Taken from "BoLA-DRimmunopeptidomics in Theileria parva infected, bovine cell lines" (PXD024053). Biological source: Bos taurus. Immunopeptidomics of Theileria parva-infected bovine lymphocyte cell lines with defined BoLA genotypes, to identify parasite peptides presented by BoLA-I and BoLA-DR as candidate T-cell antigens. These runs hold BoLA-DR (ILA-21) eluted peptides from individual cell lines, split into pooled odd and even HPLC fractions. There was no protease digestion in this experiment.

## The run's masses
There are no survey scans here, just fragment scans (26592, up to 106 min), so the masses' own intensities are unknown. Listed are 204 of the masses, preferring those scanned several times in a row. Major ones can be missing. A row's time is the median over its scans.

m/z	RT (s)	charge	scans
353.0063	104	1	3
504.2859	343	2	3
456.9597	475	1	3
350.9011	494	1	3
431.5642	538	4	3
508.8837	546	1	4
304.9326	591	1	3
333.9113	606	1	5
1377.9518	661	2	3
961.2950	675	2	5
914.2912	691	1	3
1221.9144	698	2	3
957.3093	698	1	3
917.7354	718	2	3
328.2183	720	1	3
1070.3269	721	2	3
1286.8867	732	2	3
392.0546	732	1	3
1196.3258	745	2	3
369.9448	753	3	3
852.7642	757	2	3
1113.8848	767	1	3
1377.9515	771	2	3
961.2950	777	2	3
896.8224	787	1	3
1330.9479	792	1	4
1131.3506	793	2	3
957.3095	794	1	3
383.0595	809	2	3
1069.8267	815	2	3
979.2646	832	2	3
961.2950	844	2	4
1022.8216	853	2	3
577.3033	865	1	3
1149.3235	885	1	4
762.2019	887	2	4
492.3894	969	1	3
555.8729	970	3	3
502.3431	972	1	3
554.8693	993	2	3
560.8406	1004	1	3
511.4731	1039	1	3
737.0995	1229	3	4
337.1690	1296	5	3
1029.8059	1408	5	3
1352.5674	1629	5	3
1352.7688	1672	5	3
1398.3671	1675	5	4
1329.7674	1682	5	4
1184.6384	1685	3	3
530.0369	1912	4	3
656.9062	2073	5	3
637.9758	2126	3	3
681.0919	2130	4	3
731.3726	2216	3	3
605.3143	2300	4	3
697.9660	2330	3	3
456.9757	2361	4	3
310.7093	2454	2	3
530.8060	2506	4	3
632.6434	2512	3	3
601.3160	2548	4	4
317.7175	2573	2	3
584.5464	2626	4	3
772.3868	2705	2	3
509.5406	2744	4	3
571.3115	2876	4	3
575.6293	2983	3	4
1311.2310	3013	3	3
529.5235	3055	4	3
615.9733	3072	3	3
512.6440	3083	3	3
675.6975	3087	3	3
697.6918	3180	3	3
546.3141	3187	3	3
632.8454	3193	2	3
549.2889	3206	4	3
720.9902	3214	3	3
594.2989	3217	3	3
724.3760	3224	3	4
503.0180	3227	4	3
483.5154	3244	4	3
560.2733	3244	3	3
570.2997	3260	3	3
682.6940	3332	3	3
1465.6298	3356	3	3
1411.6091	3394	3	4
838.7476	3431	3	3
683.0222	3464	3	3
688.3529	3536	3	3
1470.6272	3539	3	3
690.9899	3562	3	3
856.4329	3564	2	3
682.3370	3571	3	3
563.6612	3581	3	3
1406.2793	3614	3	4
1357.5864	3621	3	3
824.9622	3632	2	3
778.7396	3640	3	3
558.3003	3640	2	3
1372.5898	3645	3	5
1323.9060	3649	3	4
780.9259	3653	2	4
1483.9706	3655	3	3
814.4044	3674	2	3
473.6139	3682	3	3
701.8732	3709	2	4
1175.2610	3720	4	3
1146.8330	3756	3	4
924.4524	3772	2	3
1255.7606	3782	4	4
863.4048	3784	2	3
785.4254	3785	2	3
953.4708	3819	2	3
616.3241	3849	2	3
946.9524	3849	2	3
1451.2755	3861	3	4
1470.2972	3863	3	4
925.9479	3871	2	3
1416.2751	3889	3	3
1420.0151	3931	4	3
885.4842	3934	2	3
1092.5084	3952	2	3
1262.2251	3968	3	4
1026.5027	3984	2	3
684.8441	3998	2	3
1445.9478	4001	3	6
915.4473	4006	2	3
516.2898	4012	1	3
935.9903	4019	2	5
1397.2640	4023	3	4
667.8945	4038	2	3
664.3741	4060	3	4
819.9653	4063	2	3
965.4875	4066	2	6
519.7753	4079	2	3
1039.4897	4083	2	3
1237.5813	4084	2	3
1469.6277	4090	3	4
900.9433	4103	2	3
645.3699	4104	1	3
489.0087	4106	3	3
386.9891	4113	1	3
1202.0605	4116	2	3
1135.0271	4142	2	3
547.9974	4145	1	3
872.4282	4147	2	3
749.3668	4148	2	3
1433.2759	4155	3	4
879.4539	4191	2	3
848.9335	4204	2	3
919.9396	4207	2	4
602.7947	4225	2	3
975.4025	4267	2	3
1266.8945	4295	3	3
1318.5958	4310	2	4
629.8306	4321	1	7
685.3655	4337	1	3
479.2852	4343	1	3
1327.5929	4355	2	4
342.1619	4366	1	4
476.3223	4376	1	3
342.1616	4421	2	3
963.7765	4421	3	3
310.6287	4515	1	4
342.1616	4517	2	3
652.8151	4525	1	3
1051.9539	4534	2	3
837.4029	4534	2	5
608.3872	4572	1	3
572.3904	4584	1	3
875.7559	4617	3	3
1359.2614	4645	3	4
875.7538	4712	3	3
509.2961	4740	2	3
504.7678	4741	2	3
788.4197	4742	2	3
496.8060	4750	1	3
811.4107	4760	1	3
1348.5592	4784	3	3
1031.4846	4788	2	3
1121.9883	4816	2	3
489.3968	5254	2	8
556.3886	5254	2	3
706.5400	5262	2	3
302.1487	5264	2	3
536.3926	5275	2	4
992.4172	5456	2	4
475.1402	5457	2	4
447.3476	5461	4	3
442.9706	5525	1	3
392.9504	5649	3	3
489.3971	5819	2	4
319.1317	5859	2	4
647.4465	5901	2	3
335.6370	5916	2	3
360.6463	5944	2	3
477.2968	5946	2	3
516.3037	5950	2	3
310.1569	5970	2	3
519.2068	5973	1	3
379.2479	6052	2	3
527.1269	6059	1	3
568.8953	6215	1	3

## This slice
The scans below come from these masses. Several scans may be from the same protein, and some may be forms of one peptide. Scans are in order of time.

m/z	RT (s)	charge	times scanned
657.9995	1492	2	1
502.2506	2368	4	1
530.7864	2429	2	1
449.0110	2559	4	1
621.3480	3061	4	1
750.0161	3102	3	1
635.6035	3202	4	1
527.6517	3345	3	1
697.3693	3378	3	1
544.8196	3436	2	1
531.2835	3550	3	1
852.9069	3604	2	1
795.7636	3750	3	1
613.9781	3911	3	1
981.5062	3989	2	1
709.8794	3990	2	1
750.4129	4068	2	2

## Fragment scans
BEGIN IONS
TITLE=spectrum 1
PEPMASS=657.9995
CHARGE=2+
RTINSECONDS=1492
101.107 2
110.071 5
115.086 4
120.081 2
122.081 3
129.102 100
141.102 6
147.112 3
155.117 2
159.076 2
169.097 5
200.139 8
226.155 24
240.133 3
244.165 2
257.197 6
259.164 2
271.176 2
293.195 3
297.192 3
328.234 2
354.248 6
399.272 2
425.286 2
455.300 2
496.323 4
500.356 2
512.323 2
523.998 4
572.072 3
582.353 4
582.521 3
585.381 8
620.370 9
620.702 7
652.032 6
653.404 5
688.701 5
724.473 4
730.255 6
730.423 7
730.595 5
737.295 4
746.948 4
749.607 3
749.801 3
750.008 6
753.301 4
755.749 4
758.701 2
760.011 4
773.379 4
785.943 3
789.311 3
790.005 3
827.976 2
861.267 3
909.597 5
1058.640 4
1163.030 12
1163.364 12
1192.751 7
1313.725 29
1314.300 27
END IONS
Putative peptide: unknown

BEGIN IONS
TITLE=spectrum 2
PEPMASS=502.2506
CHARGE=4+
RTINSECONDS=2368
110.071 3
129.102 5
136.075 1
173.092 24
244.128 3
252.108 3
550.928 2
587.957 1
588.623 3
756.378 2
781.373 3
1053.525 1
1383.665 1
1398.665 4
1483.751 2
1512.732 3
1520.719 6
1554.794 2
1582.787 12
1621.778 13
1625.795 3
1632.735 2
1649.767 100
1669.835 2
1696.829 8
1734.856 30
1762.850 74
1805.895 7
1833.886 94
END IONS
Putative peptide: HNPRFEPWYRHEIAPG
Match probability: 90%
From: Carbohydrate sulfotransferase (CHST10, F6PRF2)
Marked peaks:
110.071: H immonium
136.075: Y immonium
173.092: y(2)
244.128: y(3)
252.108: b(2)
781.373: b(6)
1383.665: b(10)
1520.719: b(11)
1621.778: a(12)
1632.735: b(12)-NH3
1649.767: b(12)
1734.856: a(13)
1762.850: b(13)
1805.895: a(14)
1833.886: b(14)

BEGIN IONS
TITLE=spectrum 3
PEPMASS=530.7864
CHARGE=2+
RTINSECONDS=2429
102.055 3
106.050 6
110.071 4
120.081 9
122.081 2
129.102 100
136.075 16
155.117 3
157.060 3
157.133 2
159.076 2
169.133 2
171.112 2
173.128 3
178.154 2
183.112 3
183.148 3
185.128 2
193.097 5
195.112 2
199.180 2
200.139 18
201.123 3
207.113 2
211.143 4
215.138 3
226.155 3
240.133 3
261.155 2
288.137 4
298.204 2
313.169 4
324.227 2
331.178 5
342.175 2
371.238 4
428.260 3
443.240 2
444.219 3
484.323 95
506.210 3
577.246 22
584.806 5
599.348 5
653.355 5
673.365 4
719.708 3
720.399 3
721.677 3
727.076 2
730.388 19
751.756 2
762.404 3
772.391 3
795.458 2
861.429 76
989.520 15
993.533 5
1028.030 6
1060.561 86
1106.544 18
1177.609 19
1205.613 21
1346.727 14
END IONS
Putative peptide: AKMMDPRVL
Match probability: 95%
From: Signal recognition particle subunit SRP54 (SRP54, Q2T9U1)
Marked peaks:
183.112: b(2)-NH3
200.139: b(2)
313.169: b(3)-H2O
331.178: b(3)
484.323: y(4)
506.210: int(KMMD)
577.246: b(5)
599.348: y(5)
730.388: y(6)
861.429: y(7)
989.520: y(8)
1060.561: prec

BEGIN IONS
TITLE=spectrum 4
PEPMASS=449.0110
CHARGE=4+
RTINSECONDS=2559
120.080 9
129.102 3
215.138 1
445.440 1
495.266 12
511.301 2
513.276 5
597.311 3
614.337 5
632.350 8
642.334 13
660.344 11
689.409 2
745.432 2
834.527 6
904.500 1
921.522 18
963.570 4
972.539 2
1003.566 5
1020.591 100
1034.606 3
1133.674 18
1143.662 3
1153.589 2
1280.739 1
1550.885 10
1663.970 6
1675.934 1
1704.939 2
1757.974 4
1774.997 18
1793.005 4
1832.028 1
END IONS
Putative peptide: EIRNFLGEKYIRRV
Match probability: 99%
From: Large ribosomal subunit protein uL6 (RPL9, Q3SYR7)
Marked peaks:
120.080: F immonium
215.138: a(2)
495.266: b(4)-H2O
513.276: b(4)
632.350: a(5)
642.334: b(5)-H2O
660.344: b(5)
689.409: y(5)-NH3
834.527: y(6)
963.570: y(7)
1003.566: y(8)-NH3
1020.591: y(8)
1133.674: y(9)
1280.739: y(10)
1550.885: y(12)
1663.970: y(13)
1675.934: b(13)
1793.005: prec

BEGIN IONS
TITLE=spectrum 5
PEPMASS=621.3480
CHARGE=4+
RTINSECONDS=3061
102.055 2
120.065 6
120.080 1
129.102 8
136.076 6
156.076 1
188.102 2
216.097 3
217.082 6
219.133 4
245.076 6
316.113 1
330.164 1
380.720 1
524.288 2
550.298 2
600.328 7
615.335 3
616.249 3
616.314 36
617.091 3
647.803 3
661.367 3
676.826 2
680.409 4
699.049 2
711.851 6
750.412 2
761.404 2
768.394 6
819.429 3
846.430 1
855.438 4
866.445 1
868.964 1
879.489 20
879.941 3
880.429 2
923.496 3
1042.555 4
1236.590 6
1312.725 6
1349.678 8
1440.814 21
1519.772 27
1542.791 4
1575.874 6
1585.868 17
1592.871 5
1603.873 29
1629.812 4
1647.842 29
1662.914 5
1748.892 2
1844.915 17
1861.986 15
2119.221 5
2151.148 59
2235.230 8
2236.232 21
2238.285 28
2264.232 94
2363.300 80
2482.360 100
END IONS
Putative peptide: DEAQSKRGILTLKYPIEHGIIT
Match probability: 90%
From: Actin, alpha cardiac muscle 1 (ACTC1, Q3ZC07) (or a close relative)
Marked peaks:
102.055: y(1)-H2O
120.065: y(1)
136.076: Y immonium
217.082: a(2)
245.076: b(2)
316.113: b(3)
600.328: b(11)^2
617.091: prec-NH3^4
680.409: y(18)^3
879.489: y(8)
1042.555: y(9)
1312.725: b(12)
1440.814: b(13)
1575.874: a(14)
1585.868: b(14)-H2O
1603.873: b(14)
2238.285: y(20)
2363.300: b(21)
2482.360: prec

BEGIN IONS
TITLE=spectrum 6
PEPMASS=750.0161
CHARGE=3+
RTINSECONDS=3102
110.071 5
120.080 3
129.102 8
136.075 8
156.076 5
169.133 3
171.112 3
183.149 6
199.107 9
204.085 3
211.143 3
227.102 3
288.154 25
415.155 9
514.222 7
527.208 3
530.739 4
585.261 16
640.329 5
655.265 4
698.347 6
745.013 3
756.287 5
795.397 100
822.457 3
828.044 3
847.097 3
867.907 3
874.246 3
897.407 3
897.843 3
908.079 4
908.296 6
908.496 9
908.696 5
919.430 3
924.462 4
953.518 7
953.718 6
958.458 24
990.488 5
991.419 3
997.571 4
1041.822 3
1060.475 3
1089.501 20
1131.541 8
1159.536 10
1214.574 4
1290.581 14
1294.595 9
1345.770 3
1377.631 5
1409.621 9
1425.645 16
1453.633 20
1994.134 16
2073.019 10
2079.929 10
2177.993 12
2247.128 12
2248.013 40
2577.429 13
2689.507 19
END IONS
Putative peptide: APNEDQGGKYVMYPIAVSGDH
Match probability: 99%
From: Disintegrin and metalloproteinase domain-containing protein 17 (ADAM17, A0AAA9SM15)
Marked peaks:
110.071: H immonium
136.075: Y immonium
156.076: y(1)
171.112: int(AV)
183.149: int(PI-CO)
211.143: int(PI)
415.155: y(4)
514.222: y(5)
527.208: b(5)
530.739: b(10)^2
585.261: y(6)
655.265: b(6)
698.347: y(7)
795.397: y(8)
867.907: b(16)^2
897.407: b(9)
958.458: y(9)
1060.475: b(10)
1089.501: y(10)
1131.541: a(11)
1159.536: b(11)
1290.581: b(12)
1425.645: a(13)
1453.633: b(13)
2079.929: y(19)
2248.013: prec

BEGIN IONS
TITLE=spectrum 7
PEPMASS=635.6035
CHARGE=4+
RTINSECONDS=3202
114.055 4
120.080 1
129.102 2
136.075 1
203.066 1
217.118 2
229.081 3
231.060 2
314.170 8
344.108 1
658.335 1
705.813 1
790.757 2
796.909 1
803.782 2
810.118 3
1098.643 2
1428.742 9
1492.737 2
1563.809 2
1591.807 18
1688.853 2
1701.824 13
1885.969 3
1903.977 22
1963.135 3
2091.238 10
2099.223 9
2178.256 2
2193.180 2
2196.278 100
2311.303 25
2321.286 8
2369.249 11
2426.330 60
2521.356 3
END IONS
Putative peptide: (+42.01)-ADDPSAADRNVEIWKIKKLIKS
Match probability: 60%
From: Eukaryotic peptide chain release factor subunit 1 (ETF1, Q0VCX5), if the peptide is right
Marked peaks:
114.055: b(1)
203.066: int(DD-CO)
217.118: y(2)-NH3
229.081: b(2)
231.060: int(DD)
344.108: b(3)
1098.643: y(19)^2
2099.223: y(18)
2178.256: y(19)-H2O
2196.278: y(19)
2311.303: y(20)
2426.330: y(21)

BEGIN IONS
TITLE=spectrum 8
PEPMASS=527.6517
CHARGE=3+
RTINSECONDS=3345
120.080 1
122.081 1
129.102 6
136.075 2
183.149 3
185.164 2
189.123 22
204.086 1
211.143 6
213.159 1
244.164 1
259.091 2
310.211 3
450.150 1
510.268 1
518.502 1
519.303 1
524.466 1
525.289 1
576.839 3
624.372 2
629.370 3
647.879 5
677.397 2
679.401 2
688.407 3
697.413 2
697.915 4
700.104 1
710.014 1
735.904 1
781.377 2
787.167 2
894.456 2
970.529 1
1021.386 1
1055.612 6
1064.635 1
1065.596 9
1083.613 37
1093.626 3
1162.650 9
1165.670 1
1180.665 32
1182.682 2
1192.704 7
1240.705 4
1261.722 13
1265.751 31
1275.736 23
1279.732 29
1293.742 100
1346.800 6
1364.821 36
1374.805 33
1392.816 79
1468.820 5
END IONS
Putative peptide: EEVKRIQSIPLVIG
Match probability: 90%
From: 26S proteasome regulatory subunit 6B (PSMC4, Q3T030)
Marked peaks:
183.149: int(IP-CO)
185.164: int(LV-CO)
189.123: y(2)
211.143: int(IP)
213.159: int(LV)
259.091: b(2)
310.211: int(PLV)
970.529: b(8)
1055.612: a(9)
1065.596: b(9)-H2O
1083.613: b(9)
1162.650: b(10)-H2O
1180.665: b(10)
1265.751: a(11)
1275.736: b(11)-H2O
1293.742: b(11)
1364.821: a(12)
1374.805: b(12)-H2O
1392.816: b(12)

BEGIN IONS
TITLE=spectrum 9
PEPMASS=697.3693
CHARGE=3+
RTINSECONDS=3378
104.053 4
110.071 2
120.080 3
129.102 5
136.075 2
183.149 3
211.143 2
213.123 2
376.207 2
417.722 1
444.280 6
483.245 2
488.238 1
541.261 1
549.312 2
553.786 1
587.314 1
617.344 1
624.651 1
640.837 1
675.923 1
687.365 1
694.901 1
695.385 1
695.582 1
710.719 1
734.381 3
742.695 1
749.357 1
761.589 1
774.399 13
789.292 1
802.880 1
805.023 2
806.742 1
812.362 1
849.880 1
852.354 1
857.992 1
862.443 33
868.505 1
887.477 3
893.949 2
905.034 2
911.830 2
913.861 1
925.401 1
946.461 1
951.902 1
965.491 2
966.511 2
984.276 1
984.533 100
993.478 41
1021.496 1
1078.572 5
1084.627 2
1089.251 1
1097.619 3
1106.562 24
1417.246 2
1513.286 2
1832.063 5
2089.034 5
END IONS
Putative peptide: IRETSFQMLPISNEPISK
Match probability: 99%
From: Leucine-rich repeat transmembrane protein FLRT3 (FLRT3, F1N0R7)
Marked peaks:
104.053: M immonium
120.080: F immonium
129.102: y(1)-H2O
183.149: int(LP-CO)
211.143: int(LP)
444.280: y(4)
488.238: b(8)-H2O^2
541.261: int(PISNE)
549.312: y(10)^2
553.786: b(9)^2
587.314: b(5)
687.365: y(6)
734.381: b(6)
774.399: y(7)
862.443: b(7)
887.477: y(8)
965.491: a(8)
984.533: y(9)
993.478: b(8)
1078.572: a(9)
1097.619: y(10)
1106.562: b(9)

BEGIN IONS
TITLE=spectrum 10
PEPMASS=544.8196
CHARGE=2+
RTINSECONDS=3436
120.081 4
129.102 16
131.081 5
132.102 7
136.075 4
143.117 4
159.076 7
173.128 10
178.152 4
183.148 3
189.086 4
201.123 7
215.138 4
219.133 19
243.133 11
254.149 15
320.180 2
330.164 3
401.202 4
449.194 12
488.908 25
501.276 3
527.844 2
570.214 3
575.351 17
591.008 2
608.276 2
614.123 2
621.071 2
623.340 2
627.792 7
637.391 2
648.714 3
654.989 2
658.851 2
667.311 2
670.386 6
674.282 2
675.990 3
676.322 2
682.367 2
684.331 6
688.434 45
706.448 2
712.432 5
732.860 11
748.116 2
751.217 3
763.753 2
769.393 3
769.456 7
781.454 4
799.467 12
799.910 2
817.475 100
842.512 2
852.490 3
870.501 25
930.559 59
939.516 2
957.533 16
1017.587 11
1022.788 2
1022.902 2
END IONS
Putative peptide: ASIELRVTSL
Match probability: 99%
From: Nucleoporin 205 (NUP205, A0A3Q1N4S4)
Marked peaks:
131.081: a(2)
132.102: y(1)
159.076: b(2)
189.086: int(TS)
201.123: y(2)-H2O
215.138: int(IE-CO)
219.133: y(2)
243.133: int(IE)
254.149: b(3)-H2O
320.180: y(3)
330.164: int(SIE)
401.202: b(4)
575.351: y(5)
670.386: b(6)
688.434: y(6)
769.456: b(7)
799.467: y(7)-H2O
817.475: y(7)
842.512: a(8)
852.490: b(8)-H2O
870.501: b(8)
930.559: y(8)
939.516: b(9)-H2O
957.533: b(9)
1017.587: y(9)

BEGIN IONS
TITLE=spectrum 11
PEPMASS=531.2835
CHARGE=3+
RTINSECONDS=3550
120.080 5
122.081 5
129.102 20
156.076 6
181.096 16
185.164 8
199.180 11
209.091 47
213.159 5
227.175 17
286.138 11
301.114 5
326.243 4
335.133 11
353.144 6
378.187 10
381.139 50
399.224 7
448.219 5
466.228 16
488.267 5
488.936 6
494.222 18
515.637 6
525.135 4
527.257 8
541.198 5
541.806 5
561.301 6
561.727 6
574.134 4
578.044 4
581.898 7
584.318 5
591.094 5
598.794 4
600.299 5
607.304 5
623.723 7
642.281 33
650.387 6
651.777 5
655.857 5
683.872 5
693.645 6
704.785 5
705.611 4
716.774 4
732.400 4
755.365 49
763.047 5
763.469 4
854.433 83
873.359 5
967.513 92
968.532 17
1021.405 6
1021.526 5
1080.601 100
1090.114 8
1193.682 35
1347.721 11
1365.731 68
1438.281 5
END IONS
Putative peptide: EPGDIIIVLDQKDH
Match probability: 99%
From: DnaJ homolog subfamily A member 1 (DNAJA1, Q5E954)
Marked peaks:
156.076: y(1)
185.164: int(IV-CO)
199.180: int(II-CO)
209.091: b(2)-H2O
213.159: int(IV)
227.175: int(II)
286.138: int(GDI)
326.243: int(IIV)
378.187: y(6)^2
381.139: b(4)-H2O
399.224: int(GDII)
488.267: y(13)^3
494.222: b(5)-H2O
527.257: y(4)
607.304: b(6)-H2O
642.281: y(5)
755.365: y(6)
854.433: y(7)
967.513: y(8)
1080.601: y(9)
1193.682: y(10)
1347.721: y(12)-H2O
1365.731: y(12)

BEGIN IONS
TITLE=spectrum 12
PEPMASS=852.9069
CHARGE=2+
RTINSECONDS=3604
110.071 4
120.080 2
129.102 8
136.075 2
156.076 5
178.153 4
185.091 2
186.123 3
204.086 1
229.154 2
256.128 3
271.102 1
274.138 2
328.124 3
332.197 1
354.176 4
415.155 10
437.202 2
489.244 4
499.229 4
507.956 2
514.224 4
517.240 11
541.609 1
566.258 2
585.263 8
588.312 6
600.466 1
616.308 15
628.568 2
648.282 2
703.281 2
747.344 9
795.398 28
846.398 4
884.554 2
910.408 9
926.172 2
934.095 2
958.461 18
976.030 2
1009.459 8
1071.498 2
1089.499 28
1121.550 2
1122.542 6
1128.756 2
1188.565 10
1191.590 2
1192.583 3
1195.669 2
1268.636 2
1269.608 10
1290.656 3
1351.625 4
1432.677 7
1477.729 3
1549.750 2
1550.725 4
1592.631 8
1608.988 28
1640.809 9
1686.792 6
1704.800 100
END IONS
Against scan 6, this peptide measures about 543.23 Da lighter. Recurring here: that scan's y(1), y(4), y(5), y(6), y(8), y(9) and y(10). Shifted by that mass: that scan's b(9) to 354.176 (b(4) here), b(10) to 517.240 (b(5) here), b(11) to 616.308 (b(6) here), b(12) to 747.344 (b(7) here), b(13) to 910.408 (b(8) here).
Putative peptide: (-17.03)-QGGKYVMYPIAVSGDH
Match probability: 99%
From: Disintegrin and metalloproteinase domain-containing protein 17 (ADAM17, A0AAA9SM15)
Marked peaks:
110.071: H immonium
136.075: Y immonium
156.076: y(1)
186.123: int(GK)
271.102: y(2)
328.124: y(3)
354.176: b(4)
415.155: y(4)
489.244: a(5)
499.229: b(5)-H2O
514.224: y(5)
517.240: b(5)
585.263: y(6)
588.312: a(6)
616.308: b(6)
747.344: b(7)
795.398: y(8)
910.408: b(8)
958.461: y(9)
1071.498: y(10)-H2O
1089.499: y(10)
1188.565: y(11)
1191.590: b(11)
1192.583: b(11) iso1
1290.656: b(12)
1351.625: y(12)
1704.800: prec

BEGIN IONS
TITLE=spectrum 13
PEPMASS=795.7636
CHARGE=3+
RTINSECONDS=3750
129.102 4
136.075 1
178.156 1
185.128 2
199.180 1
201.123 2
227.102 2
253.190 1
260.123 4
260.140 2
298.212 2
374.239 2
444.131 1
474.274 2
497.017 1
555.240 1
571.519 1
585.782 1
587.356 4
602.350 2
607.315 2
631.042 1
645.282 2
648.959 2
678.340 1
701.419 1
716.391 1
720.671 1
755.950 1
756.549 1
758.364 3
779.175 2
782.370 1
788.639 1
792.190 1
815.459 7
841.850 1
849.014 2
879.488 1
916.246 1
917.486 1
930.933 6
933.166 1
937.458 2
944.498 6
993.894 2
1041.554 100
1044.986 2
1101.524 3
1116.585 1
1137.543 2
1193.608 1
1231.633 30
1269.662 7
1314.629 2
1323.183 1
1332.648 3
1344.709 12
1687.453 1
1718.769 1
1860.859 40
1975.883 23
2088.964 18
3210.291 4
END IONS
Putative peptide: MKTILSNQTVDIPENVDINLK
Match probability: 99%
From: Large ribosomal subunit protein uL6 (RPL9, Q3SYR7)
Marked peaks:
129.102: y(1)-H2O
201.123: int(LS)
227.102: int(PE)
260.140: b(2)
374.239: y(3)
474.274: b(4)
555.240: int(PENVD)
587.356: b(5)
602.350: y(5)
607.315: b(11)-H2O^2
701.419: y(6)
815.459: y(7)
944.498: y(8)
1041.554: y(9)
1231.633: b(11)
1269.662: y(11)
1344.709: b(12)

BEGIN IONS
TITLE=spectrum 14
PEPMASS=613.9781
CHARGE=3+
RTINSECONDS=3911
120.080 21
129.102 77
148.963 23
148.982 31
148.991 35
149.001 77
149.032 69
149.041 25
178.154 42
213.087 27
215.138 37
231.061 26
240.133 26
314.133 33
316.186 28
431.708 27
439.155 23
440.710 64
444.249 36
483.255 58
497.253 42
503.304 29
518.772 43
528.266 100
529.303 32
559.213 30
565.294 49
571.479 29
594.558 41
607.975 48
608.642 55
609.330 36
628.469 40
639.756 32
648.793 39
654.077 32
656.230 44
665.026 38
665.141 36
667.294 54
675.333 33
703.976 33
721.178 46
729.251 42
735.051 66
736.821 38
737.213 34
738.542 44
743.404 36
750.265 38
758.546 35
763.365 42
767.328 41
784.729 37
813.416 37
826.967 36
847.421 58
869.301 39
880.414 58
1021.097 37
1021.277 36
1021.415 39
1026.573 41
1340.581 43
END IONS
Putative peptide: unidentified

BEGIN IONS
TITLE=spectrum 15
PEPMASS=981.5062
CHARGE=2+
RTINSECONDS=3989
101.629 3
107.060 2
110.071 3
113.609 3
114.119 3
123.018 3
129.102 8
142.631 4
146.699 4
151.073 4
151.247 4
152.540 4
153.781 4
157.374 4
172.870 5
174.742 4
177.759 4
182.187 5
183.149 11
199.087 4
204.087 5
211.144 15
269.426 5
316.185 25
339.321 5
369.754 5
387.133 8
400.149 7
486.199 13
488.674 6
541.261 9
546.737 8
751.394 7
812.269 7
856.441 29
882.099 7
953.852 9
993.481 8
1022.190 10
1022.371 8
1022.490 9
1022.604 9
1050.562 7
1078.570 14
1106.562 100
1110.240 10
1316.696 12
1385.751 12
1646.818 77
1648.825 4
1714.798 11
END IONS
Compared with scan 9, the neutral mass is about 128.09 Da lighter. Recurring here: that scan's b(8) and b(9). Moved by the same mass: that scan's y(4) to 316.185 (y(3) here), y(9) to 856.441 (y(8) here).
Putative peptide: IRETSFQMLPISNEPIS
Match probability: 90%
From: Leucine-rich repeat transmembrane protein FLRT3 (FLRT3, F1N0R7)
Marked peaks:
183.149: int(LP-CO)
211.144: int(LP)
316.185: y(3)
541.261: y(5)-H2O
856.441: y(8)
993.481: b(8)
1078.570: a(9)
1106.562: b(9)
1316.696: b(11)
1646.818: b(14)

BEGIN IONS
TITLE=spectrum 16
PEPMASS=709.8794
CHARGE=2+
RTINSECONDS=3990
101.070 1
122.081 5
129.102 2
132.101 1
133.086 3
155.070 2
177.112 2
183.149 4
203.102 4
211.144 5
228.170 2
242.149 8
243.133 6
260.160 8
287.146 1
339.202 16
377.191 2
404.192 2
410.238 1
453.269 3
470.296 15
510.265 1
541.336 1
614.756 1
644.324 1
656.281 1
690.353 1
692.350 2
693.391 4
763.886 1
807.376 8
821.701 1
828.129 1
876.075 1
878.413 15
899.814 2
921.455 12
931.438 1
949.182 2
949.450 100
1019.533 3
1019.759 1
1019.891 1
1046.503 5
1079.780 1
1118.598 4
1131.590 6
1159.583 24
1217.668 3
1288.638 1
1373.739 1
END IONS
Putative peptide: RGYPFADAAPLQL
Match probability: 99%
From: SIVA1 protein (SIVA1, Q3SZQ4)
Marked peaks:
101.070: Q immonium
132.101: y(1)
183.149: int(PL-CO)
211.144: int(PL)
242.149: y(2)-H2O
243.133: y(2)-NH3
260.160: y(2)
339.202: int(PLQ)
377.191: b(3)
404.192: b(7)^2
410.238: int(APLQ)
453.269: y(4)-NH3
470.296: y(4)
541.336: y(5)
644.324: b(12)^2
692.350: b(6)
807.376: b(7)
878.413: b(8)
921.455: a(9)
931.438: b(9)-H2O
949.450: b(9)
1046.503: b(10)
1131.590: a(11)
1159.583: b(11)

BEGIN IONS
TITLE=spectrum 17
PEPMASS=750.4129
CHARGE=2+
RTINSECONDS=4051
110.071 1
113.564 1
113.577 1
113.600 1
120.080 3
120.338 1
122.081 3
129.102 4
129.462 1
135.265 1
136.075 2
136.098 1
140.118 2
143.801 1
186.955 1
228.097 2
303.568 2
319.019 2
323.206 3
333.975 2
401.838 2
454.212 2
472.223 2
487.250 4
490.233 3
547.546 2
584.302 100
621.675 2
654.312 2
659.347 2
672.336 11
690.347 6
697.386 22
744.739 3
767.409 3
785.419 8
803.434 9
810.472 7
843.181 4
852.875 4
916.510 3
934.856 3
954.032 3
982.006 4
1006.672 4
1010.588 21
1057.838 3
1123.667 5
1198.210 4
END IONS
Putative peptide: GTSMISLIIPPKDQ
Match probability: 90%
From: Eukaryotic peptide chain release factor subunit 1 (ETF1, Q0VCX5)
Marked peaks:
228.097: b(3)-H2O
323.206: int(PPK)
472.223: b(5)-H2O
487.250: y(4)
490.233: b(5)
584.302: y(5)
672.336: b(7)-H2O
690.347: b(7)
697.386: y(6)
785.419: b(8)-H2O
803.434: b(8)
810.472: y(7)
916.510: b(9)
1010.588: y(9)
1123.667: y(10)

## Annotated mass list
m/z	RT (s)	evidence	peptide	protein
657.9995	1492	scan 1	no label	-
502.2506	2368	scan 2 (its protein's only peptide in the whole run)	HNPRFEPWYRHEIAPG	CHST10 (rests on one peptide)
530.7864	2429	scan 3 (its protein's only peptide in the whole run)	AKMMDPRVL	SRP54 (rests on one peptide)
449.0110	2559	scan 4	EIRNFLGEKYIRRV	RPL9
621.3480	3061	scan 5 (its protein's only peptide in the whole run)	DEAQSKRGILTLKYPIEHGIIT	ACTC1 (or a close relative) (rests on one peptide)
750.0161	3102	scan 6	APNEDQGGKYVMYPIAVSGDH	ADAM17
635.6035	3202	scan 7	(+42.01)-ADDPSAADRNVEIWKIKKLIKS (uncertain)	ETF1, if the peptide is right
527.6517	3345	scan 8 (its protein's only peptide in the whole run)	EEVKRIQSIPLVIG	PSMC4 (rests on one peptide)
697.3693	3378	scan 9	IRETSFQMLPISNEPISK	FLRT3
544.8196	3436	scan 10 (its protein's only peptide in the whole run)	ASIELRVTSL	NUP205 (rests on one peptide)
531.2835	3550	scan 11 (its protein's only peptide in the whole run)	EPGDIIIVLDQKDH	DNAJA1 (rests on one peptide)
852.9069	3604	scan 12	(-17.03)-QGGKYVMYPIAVSGDH	ADAM17
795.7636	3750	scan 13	MKTILSNQTVDIPENVDINLK	RPL9
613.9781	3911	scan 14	no label	-
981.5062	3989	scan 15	IRETSFQMLPISNEPIS	FLRT3
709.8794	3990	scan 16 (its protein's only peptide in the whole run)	RGYPFADAAPLQL	SIVA1 (rests on one peptide)
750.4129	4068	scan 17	GTSMISLIIPPKDQ	ETF1

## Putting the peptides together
- Scans 4 and 13: 2 peptides of Large ribosomal subunit protein uL6 (RPL9, Q3SYR7). These scans cover residues 1-21 and 113-126 of its 192 residues.
- Scans 6 and 12: 2 peptides of Disintegrin and metalloproteinase domain-containing protein 17 (ADAM17, A0AAA9SM15). These scans cover residues 422-442 of its 825 residues.
- Scans 9 and 15: 2 peptides of Leucine-rich repeat transmembrane protein FLRT3 (FLRT3, F1N0R7). These scans cover residues 589-606 of its 649 residues.